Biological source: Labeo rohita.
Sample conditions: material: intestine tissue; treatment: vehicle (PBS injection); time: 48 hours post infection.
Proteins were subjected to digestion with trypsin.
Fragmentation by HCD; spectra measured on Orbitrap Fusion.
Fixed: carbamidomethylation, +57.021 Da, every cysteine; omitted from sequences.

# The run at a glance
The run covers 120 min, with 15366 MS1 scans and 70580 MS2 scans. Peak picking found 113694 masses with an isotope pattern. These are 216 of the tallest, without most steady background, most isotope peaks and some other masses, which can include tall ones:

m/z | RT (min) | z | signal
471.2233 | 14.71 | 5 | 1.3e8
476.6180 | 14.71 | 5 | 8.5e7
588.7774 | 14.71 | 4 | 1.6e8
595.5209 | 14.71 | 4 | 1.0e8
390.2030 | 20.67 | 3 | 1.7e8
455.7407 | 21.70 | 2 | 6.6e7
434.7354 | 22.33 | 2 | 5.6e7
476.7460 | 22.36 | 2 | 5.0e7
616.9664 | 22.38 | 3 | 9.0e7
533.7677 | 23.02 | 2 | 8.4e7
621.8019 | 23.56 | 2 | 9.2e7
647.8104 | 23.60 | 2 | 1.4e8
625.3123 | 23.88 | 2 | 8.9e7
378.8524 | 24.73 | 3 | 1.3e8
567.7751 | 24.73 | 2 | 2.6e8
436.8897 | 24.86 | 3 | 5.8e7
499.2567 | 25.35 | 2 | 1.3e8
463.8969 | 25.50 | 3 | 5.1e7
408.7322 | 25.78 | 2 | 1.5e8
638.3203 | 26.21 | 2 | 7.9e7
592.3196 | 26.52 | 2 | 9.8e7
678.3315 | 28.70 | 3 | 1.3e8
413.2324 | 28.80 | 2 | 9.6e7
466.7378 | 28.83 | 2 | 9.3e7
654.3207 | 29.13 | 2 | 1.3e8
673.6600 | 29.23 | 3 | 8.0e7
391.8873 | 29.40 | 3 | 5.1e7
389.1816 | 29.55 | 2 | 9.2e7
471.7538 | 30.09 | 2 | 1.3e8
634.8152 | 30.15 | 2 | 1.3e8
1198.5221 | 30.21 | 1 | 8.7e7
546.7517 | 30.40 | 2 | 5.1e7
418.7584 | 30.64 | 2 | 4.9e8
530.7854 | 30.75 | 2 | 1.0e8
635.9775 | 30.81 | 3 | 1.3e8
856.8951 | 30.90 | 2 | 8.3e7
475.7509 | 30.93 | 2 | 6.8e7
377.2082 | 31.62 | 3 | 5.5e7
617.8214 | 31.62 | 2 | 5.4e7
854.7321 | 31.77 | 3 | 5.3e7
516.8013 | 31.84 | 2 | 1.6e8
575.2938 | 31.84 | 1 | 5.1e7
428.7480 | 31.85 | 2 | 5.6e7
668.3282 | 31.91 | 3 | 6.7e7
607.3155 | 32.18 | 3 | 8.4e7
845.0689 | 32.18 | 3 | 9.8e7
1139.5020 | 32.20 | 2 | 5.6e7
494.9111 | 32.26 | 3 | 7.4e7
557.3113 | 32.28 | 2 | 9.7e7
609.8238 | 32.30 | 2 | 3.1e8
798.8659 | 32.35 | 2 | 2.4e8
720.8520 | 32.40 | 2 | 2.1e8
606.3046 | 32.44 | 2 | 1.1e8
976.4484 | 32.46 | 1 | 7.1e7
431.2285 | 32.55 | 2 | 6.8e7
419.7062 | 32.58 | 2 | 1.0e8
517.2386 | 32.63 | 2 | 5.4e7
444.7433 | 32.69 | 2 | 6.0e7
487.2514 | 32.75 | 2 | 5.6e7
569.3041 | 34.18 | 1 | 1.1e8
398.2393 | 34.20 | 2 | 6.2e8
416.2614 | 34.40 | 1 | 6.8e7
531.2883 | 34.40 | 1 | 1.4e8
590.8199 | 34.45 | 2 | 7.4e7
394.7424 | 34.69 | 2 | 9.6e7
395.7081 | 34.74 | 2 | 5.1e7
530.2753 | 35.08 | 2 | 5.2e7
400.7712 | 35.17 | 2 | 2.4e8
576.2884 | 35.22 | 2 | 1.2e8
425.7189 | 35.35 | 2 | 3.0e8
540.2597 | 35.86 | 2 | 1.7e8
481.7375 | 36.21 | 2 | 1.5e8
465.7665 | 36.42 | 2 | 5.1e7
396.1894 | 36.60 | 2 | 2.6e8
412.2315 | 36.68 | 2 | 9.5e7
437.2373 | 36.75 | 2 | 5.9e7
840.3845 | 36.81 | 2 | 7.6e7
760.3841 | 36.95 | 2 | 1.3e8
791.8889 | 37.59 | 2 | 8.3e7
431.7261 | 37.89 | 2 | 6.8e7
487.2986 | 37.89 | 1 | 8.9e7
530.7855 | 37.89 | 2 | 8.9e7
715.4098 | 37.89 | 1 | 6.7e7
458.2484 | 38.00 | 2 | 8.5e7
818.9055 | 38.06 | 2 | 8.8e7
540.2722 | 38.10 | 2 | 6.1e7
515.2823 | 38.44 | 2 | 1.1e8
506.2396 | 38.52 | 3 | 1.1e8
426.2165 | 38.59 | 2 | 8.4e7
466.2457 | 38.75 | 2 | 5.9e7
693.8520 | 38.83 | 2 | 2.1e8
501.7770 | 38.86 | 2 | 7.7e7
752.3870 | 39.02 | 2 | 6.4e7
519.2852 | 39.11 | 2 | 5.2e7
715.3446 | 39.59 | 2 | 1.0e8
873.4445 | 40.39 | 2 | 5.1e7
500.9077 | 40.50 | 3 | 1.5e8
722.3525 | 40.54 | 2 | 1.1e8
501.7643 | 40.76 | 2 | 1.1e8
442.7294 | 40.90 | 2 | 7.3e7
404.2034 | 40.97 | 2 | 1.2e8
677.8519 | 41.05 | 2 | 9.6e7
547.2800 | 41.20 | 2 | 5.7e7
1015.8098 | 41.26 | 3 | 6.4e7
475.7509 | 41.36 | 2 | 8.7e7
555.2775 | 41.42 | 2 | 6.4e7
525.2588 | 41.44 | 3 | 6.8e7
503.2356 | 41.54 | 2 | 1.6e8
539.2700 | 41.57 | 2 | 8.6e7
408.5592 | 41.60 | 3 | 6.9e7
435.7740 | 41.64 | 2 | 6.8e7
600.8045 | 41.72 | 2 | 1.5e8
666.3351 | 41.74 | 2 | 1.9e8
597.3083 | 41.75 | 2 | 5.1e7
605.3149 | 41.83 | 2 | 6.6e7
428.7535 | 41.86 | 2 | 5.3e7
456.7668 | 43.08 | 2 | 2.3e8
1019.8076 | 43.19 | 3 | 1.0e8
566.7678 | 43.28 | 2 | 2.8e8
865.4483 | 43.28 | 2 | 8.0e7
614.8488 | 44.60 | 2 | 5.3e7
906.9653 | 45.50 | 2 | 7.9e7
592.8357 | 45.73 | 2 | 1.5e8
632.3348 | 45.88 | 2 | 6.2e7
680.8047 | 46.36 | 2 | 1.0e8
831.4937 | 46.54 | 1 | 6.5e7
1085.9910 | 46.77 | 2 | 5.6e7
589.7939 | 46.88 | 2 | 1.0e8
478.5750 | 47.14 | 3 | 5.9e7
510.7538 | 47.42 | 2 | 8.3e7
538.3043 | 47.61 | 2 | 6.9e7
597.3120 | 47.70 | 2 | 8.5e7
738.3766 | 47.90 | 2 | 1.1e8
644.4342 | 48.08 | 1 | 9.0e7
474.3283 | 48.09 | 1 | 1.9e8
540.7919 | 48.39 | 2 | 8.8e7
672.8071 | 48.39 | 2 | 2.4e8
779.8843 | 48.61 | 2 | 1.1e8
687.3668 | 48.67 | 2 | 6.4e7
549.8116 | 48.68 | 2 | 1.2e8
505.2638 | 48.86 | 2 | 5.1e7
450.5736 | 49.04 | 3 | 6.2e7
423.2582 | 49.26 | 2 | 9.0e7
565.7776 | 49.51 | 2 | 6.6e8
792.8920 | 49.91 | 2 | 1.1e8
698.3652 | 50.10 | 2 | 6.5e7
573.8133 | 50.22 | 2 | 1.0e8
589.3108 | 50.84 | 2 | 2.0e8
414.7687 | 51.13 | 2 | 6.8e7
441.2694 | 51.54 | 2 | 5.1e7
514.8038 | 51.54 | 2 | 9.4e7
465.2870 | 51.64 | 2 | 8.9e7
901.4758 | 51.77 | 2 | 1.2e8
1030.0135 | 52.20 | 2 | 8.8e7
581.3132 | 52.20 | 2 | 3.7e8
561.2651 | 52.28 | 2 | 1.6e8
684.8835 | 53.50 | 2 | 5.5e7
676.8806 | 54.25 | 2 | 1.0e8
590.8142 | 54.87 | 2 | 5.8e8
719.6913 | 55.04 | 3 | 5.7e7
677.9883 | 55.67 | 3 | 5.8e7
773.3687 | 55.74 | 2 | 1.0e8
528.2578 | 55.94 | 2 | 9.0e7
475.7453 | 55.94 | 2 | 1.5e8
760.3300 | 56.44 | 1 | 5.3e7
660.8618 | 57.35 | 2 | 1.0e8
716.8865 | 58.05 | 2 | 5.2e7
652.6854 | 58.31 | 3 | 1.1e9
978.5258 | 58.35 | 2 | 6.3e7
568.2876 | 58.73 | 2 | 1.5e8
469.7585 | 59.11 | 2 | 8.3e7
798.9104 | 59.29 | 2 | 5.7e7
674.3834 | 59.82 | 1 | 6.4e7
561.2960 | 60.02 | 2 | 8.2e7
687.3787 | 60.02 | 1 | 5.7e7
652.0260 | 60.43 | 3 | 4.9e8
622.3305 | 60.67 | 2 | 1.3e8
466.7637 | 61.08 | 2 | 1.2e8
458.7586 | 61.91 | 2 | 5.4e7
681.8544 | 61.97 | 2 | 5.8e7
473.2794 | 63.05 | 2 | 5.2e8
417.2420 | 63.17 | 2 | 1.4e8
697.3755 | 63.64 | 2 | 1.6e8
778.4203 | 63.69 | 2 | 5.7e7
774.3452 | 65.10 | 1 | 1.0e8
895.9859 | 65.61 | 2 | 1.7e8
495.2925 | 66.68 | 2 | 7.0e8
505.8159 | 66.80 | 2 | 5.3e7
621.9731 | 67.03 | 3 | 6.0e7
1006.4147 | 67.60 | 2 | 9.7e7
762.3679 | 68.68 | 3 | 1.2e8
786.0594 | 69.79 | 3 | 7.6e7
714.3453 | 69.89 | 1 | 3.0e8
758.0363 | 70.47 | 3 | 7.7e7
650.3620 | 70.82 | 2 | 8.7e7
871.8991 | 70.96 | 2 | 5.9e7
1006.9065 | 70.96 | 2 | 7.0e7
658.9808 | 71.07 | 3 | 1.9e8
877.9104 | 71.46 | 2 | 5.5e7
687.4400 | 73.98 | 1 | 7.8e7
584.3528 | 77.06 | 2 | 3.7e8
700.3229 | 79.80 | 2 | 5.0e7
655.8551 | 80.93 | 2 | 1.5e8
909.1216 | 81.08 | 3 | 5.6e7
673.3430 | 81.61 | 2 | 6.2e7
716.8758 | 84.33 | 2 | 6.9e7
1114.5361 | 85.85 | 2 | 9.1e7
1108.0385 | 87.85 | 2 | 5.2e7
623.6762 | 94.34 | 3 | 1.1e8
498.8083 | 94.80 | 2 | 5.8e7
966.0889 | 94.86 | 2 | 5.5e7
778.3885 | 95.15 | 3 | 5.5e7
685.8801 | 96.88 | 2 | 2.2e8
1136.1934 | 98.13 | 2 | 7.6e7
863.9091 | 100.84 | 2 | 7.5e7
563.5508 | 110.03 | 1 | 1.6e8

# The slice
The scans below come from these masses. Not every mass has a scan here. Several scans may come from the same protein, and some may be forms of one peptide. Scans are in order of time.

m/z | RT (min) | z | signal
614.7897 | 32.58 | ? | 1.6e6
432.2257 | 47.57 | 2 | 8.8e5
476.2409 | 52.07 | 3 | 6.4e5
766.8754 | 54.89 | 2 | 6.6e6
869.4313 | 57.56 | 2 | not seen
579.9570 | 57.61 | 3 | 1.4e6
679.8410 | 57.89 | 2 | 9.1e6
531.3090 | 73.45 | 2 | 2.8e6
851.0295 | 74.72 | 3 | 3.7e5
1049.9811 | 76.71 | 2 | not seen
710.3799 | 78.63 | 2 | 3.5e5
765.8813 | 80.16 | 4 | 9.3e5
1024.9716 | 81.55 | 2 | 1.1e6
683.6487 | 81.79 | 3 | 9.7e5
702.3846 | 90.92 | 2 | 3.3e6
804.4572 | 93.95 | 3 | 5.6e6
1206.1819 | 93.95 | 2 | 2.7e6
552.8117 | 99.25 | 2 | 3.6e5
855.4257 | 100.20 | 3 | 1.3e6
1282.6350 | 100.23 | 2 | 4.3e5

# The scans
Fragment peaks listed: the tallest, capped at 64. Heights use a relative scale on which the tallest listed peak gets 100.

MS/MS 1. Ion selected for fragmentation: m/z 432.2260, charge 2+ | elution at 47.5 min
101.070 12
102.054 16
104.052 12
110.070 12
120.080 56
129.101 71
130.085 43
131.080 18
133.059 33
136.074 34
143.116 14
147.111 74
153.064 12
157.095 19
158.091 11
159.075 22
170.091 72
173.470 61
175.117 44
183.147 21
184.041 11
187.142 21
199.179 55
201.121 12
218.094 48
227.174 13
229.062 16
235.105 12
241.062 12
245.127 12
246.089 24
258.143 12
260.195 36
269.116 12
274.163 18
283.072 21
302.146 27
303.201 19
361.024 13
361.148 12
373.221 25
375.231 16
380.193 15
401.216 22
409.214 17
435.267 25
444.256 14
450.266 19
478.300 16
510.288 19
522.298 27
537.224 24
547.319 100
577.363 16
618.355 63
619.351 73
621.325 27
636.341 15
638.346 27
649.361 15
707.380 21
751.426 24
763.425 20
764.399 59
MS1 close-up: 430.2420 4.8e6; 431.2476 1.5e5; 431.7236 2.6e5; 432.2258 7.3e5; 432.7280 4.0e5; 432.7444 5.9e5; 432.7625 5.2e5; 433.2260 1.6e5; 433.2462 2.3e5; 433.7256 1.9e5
Hits:
* NMAPFGVK (confident)
Marked peaks: M immonium = 104.052; F immonium = 120.080; y1-H2O+ = 129.101; y1-NH3+ = 130.085; y1+ = 147.111; a2+ = 218.094; b2-NH3+ = 229.062; b2+ = 246.089; y5++ = 274.163; internal PFG = 302.146; y3+ = 303.201; internal PFGV = 401.216; y4+ = 450.266; y5+ = 547.319; y6+ = 618.355

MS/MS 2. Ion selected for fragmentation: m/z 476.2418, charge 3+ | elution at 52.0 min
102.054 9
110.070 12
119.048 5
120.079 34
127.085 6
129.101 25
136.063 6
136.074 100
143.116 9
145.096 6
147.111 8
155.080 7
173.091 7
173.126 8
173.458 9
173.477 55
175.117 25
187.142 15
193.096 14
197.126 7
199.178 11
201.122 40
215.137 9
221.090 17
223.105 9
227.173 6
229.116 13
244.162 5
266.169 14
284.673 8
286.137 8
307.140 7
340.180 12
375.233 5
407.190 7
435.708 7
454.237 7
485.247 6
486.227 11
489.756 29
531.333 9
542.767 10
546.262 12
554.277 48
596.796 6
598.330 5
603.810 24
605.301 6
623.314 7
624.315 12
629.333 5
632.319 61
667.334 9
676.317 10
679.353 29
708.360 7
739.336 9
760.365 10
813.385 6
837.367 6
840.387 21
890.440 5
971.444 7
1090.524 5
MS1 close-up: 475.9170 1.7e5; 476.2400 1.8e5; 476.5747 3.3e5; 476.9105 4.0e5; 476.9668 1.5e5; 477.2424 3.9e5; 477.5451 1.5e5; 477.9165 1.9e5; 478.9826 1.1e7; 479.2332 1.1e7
Hits:
* YGVEAFNDSLRR (confident)
Marked peaks: E immonium = 102.054; F immonium = 120.079; Y immonium = 136.074; internal SL-CO = 173.126; y1+ = 175.117; a2+ = 193.096; internal SL = 201.122; b2+ = 221.090; internal VE = 229.116; y4++ = 266.169; internal GVE = 286.137; y7++ = 454.237; y8++ = 489.756; y4+ = 531.333; y9++ = 554.277; y10++ = 603.810; y11-H2O++ = 623.314; y5-NH3+ = 629.333; y11++ = 632.319; y7-NH3+ = 890.440; y9-NH3+ = 1090.524

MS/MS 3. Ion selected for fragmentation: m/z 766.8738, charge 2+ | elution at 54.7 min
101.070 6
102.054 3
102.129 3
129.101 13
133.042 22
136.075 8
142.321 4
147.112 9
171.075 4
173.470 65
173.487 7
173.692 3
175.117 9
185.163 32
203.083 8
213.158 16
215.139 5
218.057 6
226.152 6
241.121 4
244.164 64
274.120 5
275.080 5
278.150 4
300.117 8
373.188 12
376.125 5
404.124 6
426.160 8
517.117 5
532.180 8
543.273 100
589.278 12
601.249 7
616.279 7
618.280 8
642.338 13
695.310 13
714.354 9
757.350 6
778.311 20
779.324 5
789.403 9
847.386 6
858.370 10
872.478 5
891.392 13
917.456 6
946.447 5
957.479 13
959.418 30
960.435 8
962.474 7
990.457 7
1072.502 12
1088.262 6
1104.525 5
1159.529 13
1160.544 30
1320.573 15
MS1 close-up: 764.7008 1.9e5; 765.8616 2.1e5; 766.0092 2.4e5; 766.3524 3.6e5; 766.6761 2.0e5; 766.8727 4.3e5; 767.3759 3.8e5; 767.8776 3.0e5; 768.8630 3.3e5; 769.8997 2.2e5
Hits:
* VLCGGEQFVPSDPK (confident)
Marked peaks: Q immonium = 101.070; E immonium = 102.054; y1-H2O+ = 129.101; C(cam) immonium = 133.042; y1+ = 147.112; a2+ = 185.163; b2+ = 213.158; internal CG = 218.057; y2-H2O+ = 226.152; y2+ = 244.164; internal LC = 274.120; internal CGG = 275.080; internal PSD = 300.117; b3+ = 373.188; y5+ = 543.273; b6+ = 616.279; y6+ = 642.338; y7+ = 789.403; b8+ = 891.392; y8+ = 917.456; b9+ = 990.457; y11+ = 1160.544; y12+ = 1320.573

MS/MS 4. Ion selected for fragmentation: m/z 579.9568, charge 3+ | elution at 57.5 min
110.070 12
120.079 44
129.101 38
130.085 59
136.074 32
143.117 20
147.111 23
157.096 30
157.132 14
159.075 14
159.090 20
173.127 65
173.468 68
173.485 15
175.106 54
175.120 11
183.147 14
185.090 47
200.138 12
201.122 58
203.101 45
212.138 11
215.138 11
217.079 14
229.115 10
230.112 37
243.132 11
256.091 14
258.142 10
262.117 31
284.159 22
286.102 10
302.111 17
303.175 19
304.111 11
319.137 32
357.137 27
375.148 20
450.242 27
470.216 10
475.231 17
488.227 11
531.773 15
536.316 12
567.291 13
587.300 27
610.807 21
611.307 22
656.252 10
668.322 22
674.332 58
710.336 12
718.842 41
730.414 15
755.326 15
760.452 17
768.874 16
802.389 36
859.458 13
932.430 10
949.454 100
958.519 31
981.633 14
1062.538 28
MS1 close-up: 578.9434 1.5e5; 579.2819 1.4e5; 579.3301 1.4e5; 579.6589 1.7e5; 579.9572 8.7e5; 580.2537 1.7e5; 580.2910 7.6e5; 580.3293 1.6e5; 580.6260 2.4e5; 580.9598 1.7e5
Hits:
* TTVTDSAIFQSHFQR (confident)
Marked peaks: H immonium = 110.070; F immonium = 120.079; internal SA = 159.075; internal TV-CO = 173.127; a2+ = 175.106; b2-H2O+ = 185.090; internal TV = 201.122; b2+ = 203.101; internal TD = 217.079; b3-H2O+ = 284.159; internal TDS-H2O = 286.102; y2+ = 303.175; internal TDS = 304.111; internal TDSA = 375.148; y3+ = 450.242; y7++ = 475.231; y8++ = 531.773; y9++ = 567.291; y4+ = 587.300; y10++ = 610.807; y10++ iso1 = 611.307; y11++ = 668.322; y5+ = 674.332; y12-NH3++ = 710.336; y12++ = 718.842; y6+ = 802.389; y7-NH3+ = 932.430; y7+ = 949.454; y8+ = 1062.538

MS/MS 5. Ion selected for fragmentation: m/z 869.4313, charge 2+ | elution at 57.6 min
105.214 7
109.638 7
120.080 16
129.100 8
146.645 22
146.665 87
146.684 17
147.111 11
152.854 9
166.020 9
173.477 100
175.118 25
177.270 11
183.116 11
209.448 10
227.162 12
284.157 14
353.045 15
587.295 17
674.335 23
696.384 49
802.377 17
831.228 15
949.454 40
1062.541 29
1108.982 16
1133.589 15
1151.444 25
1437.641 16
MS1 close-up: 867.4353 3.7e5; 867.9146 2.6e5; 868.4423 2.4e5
Same neutral mass as scan 4, at another charge and at about the same time. Recurring here: scan 4's y4+, y5+, y6+, y7+ and y8+.
Hits:
* TTVTDSAIFQSHFQR (probable)
Marked peaks: F immonium = 120.080; y1+ = 175.118; b3-H2O+ = 284.157; y4+ = 587.295; y5+ = 674.335; y6+ = 802.377; y7+ = 949.454; y8+ = 1062.541; y9+ = 1133.589

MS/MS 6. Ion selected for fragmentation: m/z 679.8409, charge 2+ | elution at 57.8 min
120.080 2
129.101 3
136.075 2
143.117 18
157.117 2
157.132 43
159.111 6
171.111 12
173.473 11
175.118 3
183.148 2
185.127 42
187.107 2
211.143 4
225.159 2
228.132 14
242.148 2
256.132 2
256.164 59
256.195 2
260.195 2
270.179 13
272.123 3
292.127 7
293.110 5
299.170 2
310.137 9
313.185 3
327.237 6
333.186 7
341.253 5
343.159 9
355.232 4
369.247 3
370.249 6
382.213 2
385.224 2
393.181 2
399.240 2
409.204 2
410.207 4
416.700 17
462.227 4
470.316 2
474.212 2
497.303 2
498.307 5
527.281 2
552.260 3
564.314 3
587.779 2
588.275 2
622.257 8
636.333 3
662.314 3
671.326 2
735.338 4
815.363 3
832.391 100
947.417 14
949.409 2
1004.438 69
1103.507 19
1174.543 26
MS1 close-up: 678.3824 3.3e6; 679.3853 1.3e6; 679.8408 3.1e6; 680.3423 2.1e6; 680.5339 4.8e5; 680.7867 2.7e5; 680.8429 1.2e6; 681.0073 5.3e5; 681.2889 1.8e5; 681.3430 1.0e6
Hits:
* AIAVGDPLCEGTR (confident)
Marked peaks: internal AV-CO = 143.117; a2+ = 157.132; internal AV = 171.111; y1+ = 175.118; internal PL-CO = 183.148; b2+ = 185.127; internal PL = 211.143; internal AVG = 228.132; b3+ = 256.164; internal VGD = 272.123; a4+ = 327.237; y3+ = 333.186; internal AVGD = 343.159; b4+ = 355.232; y7++ = 416.700; y4+ = 462.227; y8++ = 474.212; b6+ = 527.281; y10++ = 552.260; y11++ = 587.779; y11++ iso1 = 588.275; y5+ = 622.257; precursor-NH3++ = 671.326; y6+ = 735.338; y7-NH3+ = 815.363; y7+ = 832.391; y8+ = 947.417; y9+ = 1004.438; y10+ = 1103.507; y11+ = 1174.543

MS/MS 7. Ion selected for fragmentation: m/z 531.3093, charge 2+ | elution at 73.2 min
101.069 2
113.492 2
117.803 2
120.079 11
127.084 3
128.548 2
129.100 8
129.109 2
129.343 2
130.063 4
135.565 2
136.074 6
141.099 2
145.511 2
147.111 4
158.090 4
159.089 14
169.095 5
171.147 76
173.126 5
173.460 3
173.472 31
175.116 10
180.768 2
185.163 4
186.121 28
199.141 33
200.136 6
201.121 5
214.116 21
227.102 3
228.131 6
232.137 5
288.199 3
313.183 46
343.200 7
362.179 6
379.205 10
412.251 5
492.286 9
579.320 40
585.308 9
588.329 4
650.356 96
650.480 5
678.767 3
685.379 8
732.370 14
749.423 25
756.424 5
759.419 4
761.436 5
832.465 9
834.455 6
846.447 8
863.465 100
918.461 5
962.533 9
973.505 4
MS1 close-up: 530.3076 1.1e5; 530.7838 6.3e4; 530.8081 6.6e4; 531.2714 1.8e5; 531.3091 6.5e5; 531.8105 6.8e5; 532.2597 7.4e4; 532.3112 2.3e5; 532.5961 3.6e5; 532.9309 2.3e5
Hits:
* VVNVASIFGR (confident)
Marked peaks: F immonium = 120.079; y1-NH3+ = 158.090; a2+ = 171.147; internal SI-CO = 173.126; y1+ = 175.116; internal VN-CO = 186.121; b2+ = 199.141; internal SI = 201.121; internal VN = 214.116; y2+ = 232.137; b3+ = 313.183; y3-NH3+ = 362.179; y3+ = 379.205; b4+ = 412.251; y4+ = 492.286; y5+ = 579.320; y6+ = 650.356; y7+ = 749.423; y8+ = 863.465; y9+ = 962.533

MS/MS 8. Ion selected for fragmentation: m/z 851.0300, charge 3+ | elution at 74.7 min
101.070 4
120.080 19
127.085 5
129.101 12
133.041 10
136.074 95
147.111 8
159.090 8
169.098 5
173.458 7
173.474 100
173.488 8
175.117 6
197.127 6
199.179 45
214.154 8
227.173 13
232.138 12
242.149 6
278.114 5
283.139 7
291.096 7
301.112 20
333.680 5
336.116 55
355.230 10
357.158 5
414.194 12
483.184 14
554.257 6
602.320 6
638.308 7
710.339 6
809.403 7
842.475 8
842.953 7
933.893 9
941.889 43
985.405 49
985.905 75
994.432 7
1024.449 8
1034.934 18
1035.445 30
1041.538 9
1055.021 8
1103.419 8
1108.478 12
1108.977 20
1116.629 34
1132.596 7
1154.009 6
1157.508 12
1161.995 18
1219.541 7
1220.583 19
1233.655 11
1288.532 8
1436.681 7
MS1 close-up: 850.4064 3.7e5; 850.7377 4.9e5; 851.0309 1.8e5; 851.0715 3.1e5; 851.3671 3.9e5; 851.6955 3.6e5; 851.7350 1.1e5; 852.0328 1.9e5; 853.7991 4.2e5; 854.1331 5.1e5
Hits:
* DGYFVSPCVLDNCRDDMTCVK (probable)
Marked peaks: F immonium = 120.080; y1-H2O+ = 129.101; C(cam) immonium = 133.041; Y immonium = 136.074; y1+ = 147.111; b3+ = 336.116; internal PCV = 357.158; b4+ = 483.184; y15++ = 941.889; y16++ = 985.405; y16++ iso1 = 985.905; y8+ = 1024.449; y17++ = 1034.934; y18++ = 1108.478; y18++ iso1 = 1108.977

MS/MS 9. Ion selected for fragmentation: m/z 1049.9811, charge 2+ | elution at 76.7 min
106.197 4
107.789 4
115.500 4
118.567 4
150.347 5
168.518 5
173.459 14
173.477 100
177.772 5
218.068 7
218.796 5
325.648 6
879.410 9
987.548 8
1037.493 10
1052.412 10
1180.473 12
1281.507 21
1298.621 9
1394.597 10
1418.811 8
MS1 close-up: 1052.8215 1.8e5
Hits:
* GALMANFLTQGEVCCNGTR (possible)
Marked peaks: y9+ = 1052.412; y10+ = 1180.473; y11+ = 1281.507; y12+ = 1394.597

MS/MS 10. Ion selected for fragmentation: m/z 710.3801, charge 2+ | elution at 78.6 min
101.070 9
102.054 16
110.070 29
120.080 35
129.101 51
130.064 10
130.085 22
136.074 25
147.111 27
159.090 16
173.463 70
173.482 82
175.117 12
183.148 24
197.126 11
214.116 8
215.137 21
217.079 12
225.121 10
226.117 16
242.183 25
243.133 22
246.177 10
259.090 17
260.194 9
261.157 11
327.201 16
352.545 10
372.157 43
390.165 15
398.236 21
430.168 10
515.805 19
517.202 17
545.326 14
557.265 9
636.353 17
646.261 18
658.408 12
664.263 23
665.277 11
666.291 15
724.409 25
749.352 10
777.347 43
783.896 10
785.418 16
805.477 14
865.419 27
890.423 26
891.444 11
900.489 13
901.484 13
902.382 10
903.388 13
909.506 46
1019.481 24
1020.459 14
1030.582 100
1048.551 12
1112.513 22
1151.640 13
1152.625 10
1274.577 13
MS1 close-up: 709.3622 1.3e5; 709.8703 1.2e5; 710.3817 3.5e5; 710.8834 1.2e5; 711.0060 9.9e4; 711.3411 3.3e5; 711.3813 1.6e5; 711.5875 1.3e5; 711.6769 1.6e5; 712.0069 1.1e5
Hits:
* EIM(+15.99)PQFLEAVVK (confident)
Marked peaks: Q immonium = 101.070; a1+ = 102.054; F immonium = 120.080; y1-H2O+ = 129.101; y1-NH3+ = 130.085; y1+ = 147.111; a2+ = 215.137; b2-H2O+ = 225.121; b2+ = 243.133; y2+ = 246.177; b3-H2O+ = 372.157; b3+ = 390.165; y9++ = 515.805; y5+ = 545.326; y6+ = 658.408; y7+ = 805.477; y9+ = 1030.582

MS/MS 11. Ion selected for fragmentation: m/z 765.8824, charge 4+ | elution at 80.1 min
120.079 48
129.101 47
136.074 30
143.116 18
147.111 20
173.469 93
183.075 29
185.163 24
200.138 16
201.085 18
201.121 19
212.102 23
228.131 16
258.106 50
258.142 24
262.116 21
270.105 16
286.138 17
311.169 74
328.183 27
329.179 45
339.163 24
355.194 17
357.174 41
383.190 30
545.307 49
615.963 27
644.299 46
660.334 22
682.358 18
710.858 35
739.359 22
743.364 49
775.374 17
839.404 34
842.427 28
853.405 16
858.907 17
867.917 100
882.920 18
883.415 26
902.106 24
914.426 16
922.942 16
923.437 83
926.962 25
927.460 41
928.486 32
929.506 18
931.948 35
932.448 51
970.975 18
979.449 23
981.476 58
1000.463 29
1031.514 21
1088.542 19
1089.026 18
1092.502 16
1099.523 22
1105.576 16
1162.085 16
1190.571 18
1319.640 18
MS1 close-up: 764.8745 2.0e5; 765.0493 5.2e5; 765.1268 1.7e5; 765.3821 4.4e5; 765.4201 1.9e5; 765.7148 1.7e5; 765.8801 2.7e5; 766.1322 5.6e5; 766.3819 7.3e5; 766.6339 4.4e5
Hits:
* EAGVPDGLFNVVQGGAETGGLLCHHPMVAK (confident)
Marked peaks: F immonium = 120.079; y1-H2O+ = 129.101; y1+ = 147.111; b2-H2O+ = 183.075; y2-H2O+ = 200.138; b2+ = 201.085; y2-NH3+ = 201.121; internal VQ = 228.131; b3+ = 258.106; internal FN = 262.116; internal PDG = 270.105; internal DGL = 286.138; a4+ = 329.179; b4-H2O+ = 339.163; b4+ = 357.174; internal PDGL = 383.190; y5+ = 545.307; internal PDGLFN = 644.299; y12++ = 660.334; y6+ = 682.358; y13++ = 710.858; b8+ = 739.359; y14++ = 775.374; y16++ = 839.404; y17-H2O++ = 858.907; y17++ = 867.917; y26+++ = 902.106; y18-H2O++ = 922.942; y18-NH3++ = 923.437; y18++ = 931.948; y18++ iso1 = 932.448; y8+ = 979.449; y19++ = 981.476; b10+ = 1000.463; b11+ = 1099.523

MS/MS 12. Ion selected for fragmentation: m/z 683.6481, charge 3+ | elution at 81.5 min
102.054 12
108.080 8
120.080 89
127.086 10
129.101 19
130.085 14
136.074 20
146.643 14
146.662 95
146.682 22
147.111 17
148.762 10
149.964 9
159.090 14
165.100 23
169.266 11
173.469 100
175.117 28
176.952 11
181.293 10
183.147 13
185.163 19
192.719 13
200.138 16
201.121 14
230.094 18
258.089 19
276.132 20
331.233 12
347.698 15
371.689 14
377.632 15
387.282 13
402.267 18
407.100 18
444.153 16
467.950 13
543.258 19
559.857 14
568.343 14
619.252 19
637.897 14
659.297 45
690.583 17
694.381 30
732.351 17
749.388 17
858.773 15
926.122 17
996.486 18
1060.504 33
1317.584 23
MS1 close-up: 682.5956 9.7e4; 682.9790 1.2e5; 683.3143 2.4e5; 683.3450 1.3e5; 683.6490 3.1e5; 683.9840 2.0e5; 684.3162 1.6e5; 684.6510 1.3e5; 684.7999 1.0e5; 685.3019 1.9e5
Hits:
* VLCDMIPCGEEEVDAAIK (probable)
Marked peaks: E immonium = 102.054; y1-H2O+ = 129.101; y1-NH3+ = 130.085; y1+ = 147.111; a2+ = 185.163; y3+ = 331.233; y4+ = 402.267; b5+ = 619.252; y12++ = 659.297; y10+ = 1060.504; y12+ = 1317.584

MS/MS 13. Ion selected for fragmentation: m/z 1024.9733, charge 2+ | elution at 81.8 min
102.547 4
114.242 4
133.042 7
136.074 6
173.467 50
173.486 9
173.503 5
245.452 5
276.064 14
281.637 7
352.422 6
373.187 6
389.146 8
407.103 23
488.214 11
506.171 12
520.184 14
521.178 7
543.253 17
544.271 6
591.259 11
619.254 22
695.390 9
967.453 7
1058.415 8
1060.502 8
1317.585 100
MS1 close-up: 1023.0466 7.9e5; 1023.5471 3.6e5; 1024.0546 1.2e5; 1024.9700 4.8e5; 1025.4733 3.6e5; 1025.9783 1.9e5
Same neutral mass as scan 12, in a different charge state and at about the same time. The peaks in common include scan 12's b5+, y10+ and y12+.
Hits:
* VLCDMIPCGEEEVDAAIK (probable)
Marked peaks: C(cam) immonium = 133.042; b3+ = 373.187; internal LCD = 389.146; internal CDM = 407.103; b4+ = 488.214; internal LCDM = 520.184; a5+ = 591.259; b5+ = 619.254; y10+ = 1060.502; y12+ = 1317.585

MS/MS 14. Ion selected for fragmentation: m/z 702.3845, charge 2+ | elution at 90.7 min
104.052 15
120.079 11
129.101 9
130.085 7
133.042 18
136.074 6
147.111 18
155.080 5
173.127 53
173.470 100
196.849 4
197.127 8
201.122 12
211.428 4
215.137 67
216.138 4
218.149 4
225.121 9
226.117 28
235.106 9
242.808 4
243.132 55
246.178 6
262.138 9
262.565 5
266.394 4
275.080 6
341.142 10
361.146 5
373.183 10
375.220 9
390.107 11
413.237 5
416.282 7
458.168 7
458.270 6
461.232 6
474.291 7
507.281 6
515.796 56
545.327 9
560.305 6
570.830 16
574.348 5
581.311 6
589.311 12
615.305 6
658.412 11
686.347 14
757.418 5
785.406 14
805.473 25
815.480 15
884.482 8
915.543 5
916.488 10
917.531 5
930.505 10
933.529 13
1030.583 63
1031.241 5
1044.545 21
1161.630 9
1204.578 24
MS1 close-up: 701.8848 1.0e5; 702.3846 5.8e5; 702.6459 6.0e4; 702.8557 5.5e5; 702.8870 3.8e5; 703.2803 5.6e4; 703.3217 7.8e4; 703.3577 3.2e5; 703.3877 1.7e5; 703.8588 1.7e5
Compared with scan 10, the neutral mass is about 15.99 Da lighter. Shared peaks include that scan's b2+, y1+, y2+, y5+, y6+, y7+, y9+ and y9++.
Hits:
* EIMPQFLEAVVK (confident)
Marked peaks: M immonium = 104.052; F immonium = 120.079; y1-H2O+ = 129.101; y1-NH3+ = 130.085; y1+ = 147.111; a2+ = 215.137; b2-H2O+ = 225.121; internal PQ = 226.117; b2+ = 243.132; y2+ = 246.178; internal PQF = 373.183; internal LEAV = 413.237; y4+ = 416.282; y8-H2O++ = 458.270; internal FLEA = 461.232; y9-NH3++ = 507.281; y9++ = 515.796; y5+ = 545.327; y10++ = 581.311; internal PQFLE = 615.305; y6+ = 658.412; internal PQFLEA = 686.347; y7+ = 805.473; y8+ = 933.529; y9+ = 1030.583; y10+ = 1161.630

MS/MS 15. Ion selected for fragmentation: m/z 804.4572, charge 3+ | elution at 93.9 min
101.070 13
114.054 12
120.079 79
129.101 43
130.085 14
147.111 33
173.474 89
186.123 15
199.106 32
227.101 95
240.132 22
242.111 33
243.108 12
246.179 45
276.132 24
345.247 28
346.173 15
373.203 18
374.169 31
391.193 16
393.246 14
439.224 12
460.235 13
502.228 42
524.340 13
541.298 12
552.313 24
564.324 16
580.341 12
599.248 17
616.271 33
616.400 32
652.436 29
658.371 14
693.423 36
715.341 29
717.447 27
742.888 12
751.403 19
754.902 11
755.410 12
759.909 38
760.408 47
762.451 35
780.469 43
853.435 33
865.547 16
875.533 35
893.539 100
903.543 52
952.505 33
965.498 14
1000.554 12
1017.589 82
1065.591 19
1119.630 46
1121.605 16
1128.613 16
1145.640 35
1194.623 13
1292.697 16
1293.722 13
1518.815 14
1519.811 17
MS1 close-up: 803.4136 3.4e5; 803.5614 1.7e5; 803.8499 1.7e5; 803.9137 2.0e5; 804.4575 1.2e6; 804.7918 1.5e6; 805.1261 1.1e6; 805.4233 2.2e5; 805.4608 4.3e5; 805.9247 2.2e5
Hits:
* (+42.01)-AQKPLLSLPEFQNVSTGTLVVK (confident)
Marked peaks: Q immonium = 101.070; b1+ = 114.054; F immonium = 120.079; y1-H2O+ = 129.101; y1-NH3+ = 130.085; y1+ = 147.111; internal PE-CO = 199.106; internal PE = 227.101; b2+ = 242.111; internal QN = 243.108; y2+ = 246.179; internal FQ = 276.132; y3+ = 345.247; internal TGTL = 373.203; internal PEF = 374.169; internal PEFQ = 502.228; internal PLLSL = 524.340; y11-H2O++ = 564.324; b5+ = 580.341; internal PEFQN = 616.271; y6+ = 616.400; b6+ = 693.423; y7+ = 717.447; b13++ = 754.902; b13++ iso1 = 755.410; y14++ = 759.909; y14++ iso1 = 760.408; b7-H2O+ = 762.451; a8+ = 865.547; b8-H2O+ = 875.533; b8+ = 893.539; y9+ = 903.543; y10-NH3+ = 1000.554; y10+ = 1017.589; b10+ = 1119.630; y11-NH3+ = 1128.613; y11+ = 1145.640; y12+ = 1292.697; y14+ = 1518.815; y14+ iso1 = 1519.811
Likely also present: STLNELVDYVTLSR/2 at m/z 805.43, with y7+ = 853.435; y8+ = 952.505; y9+ = 1065.591; y10+ = 1194.623

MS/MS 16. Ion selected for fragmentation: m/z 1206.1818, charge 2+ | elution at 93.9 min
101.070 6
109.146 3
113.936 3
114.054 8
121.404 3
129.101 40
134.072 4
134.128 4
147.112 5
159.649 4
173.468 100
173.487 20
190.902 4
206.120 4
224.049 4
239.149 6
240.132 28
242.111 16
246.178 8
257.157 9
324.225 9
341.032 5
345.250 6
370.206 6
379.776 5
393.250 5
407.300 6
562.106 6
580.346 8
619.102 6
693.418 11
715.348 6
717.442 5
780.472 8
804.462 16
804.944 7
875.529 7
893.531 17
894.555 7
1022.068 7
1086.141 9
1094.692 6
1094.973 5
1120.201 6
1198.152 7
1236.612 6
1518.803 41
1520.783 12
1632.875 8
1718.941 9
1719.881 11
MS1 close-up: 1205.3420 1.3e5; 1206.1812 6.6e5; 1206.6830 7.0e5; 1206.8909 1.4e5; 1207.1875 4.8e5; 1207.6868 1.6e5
Same neutral mass as scan 15, in a different charge state and at about the same time. Recurring here: that scan's b5+, b6+, b8+, y1+, y2+, y3+, y7+ and y14+.
Hits:
* (+42.01)-AQKPLLSLPEFQNVSTGTLVVK (confident)
Marked peaks: Q immonium = 101.070; b1+ = 114.054; y1-H2O+ = 129.101; y1+ = 147.112; b2+ = 242.111; y2+ = 246.178; internal PLL = 324.225; y3+ = 345.250; b3+ = 370.206; b5+ = 580.346; b6+ = 693.418; y7+ = 717.442; b7+ = 780.472; y8+ = 804.462; b8-H2O+ = 875.529; b8+ = 893.531; y14+ = 1518.803; y16+ = 1718.941

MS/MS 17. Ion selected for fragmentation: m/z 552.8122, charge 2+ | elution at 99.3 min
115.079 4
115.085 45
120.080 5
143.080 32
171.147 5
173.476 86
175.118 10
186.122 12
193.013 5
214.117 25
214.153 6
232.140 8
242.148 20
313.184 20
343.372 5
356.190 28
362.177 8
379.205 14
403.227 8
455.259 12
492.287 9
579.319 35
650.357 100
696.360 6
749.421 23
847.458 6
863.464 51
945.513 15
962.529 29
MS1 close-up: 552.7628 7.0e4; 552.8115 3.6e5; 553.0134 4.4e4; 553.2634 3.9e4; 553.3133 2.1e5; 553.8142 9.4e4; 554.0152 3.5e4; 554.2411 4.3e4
Relative to scan 7, the neutral mass is about 43.01 Da heavier. Recurring here: that scan's y2+, y3+, y4+, y5+, y6+, y7+, y8+ and y9+. Shifted by that mass: scan 7's b2+ to 242.148, b3+ to 356.190, b4+ to 455.259.
Hits:
* (+43.01)-VVNVASIFGR (probable)
Marked peaks: a1+ = 115.085; F immonium = 120.080; b1+ = 143.080; y1+ = 175.118; internal VN-CO = 186.122; internal VN = 214.117; a2+ = 214.153; y2+ = 232.140; b2+ = 242.148; internal VNV = 313.184; b3+ = 356.190; y3-NH3+ = 362.177; y3+ = 379.205; b4+ = 455.259; y4+ = 492.287; y5+ = 579.319; y6+ = 650.357; y7+ = 749.421; y8+ = 863.464; y9-NH3+ = 945.513; y9+ = 962.529

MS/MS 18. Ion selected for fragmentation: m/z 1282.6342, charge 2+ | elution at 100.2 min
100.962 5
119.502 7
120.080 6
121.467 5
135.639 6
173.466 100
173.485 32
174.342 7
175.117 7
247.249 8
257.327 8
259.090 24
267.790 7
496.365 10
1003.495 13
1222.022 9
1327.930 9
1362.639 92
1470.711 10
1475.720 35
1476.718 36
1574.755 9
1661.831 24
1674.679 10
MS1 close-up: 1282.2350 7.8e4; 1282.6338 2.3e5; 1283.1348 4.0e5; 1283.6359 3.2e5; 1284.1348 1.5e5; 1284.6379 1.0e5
Hits:
* EEIFGPVMSVLPFDTEEEVLQR (probable)
Marked peaks: F immonium = 120.080; y1+ = 175.117; b2+ = 259.090; y8+ = 1003.495; y11+ = 1362.639; y12+ = 1475.720; y12+ iso1 = 1476.718; y14+ = 1661.831

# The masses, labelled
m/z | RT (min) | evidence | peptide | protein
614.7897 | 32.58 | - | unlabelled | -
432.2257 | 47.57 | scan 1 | NMAPFGVK | Retinol dehydrogenase 7 (A0ABQ8MDB9)
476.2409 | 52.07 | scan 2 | YGVEAFNDSLRR | Retinol dehydrogenase 7 (A0ABQ8MDB9)
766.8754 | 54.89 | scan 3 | VLCGGEQFVPSDPK | 4-trimethylaminobutyraldehyde dehydrogenase (A0A498NRW6)
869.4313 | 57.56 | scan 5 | TTVTDSAIFQSHFQR | Retinol dehydrogenase 7 (A0ABQ8MDB9)
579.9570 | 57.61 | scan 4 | TTVTDSAIFQSHFQR | Retinol dehydrogenase 7 (A0ABQ8MDB9)
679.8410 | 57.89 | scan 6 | AIAVGDPLCEGTR | 4-trimethylaminobutyraldehyde dehydrogenase (A0A498NRW6)
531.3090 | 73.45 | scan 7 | VVNVASIFGR | Retinol dehydrogenase 7 (A0ABQ8MDB9)
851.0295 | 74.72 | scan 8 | DGYFVSPCVLDNCRDDMTCVK | 4-trimethylaminobutyraldehyde dehydrogenase (A0A498NRW6)
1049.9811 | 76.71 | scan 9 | GALMANFLTQGEVCCNGTR (uncertain) | 4-trimethylaminobutyraldehyde dehydrogenase (A0A498NRW6), if the peptide is right
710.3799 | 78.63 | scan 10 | EIM(+15.99)PQFLEAVVK | 4-trimethylaminobutyraldehyde dehydrogenase (A0A498NRW6)
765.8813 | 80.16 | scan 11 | EAGVPDGLFNVVQGGAETGGLLCHHPMVAK | 4-trimethylaminobutyraldehyde dehydrogenase (A0A498NRW6)
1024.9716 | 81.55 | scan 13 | VLCDMIPCGEEEVDAAIK | 4-trimethylaminobutyraldehyde dehydrogenase (A0A498NRW6)
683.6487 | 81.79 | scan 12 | VLCDMIPCGEEEVDAAIK | 4-trimethylaminobutyraldehyde dehydrogenase (A0A498NRW6)
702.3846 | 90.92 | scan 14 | EIMPQFLEAVVK | 4-trimethylaminobutyraldehyde dehydrogenase (A0A498NRW6)
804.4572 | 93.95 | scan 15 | (+42.01)-AQKPLLSLPEFQNVSTGTLVVK | 4-trimethylaminobutyraldehyde dehydrogenase (A0A498NRW6)
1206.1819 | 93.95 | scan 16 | (+42.01)-AQKPLLSLPEFQNVSTGTLVVK | 4-trimethylaminobutyraldehyde dehydrogenase (A0A498NRW6)
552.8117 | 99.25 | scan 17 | (+43.01)-VVNVASIFGR | Retinol dehydrogenase 7 (A0ABQ8MDB9)
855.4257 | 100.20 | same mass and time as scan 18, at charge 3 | EEIFGPVMSVLPFDTEEEVLQR | 4-trimethylaminobutyraldehyde dehydrogenase (A0A498NRW6)
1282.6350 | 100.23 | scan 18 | EEIFGPVMSVLPFDTEEEVLQR | 4-trimethylaminobutyraldehyde dehydrogenase (A0A498NRW6)

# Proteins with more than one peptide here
- Scans 1, 2, 4, 5, 7 and 17: 4 peptides of Retinol dehydrogenase 7 (H4Q32_008574, A0ABQ8MDB9). These scans cover residues 139-148, 161-180 and 191-205 of its 590 residues.
- Scans 3, 6, 8, 10, 11, 12, 13, 14, 15, 16 and 18: 8 peptides of 4-trimethylaminobutyraldehyde dehydrogenase (ROHU_014846, A0A498NRW6). These scans cover residues 2-23, 53-70, 212-241, 313-324, 328-340, 367-380 and 383-425 of its 508 residues. Scan 9 may belong here too.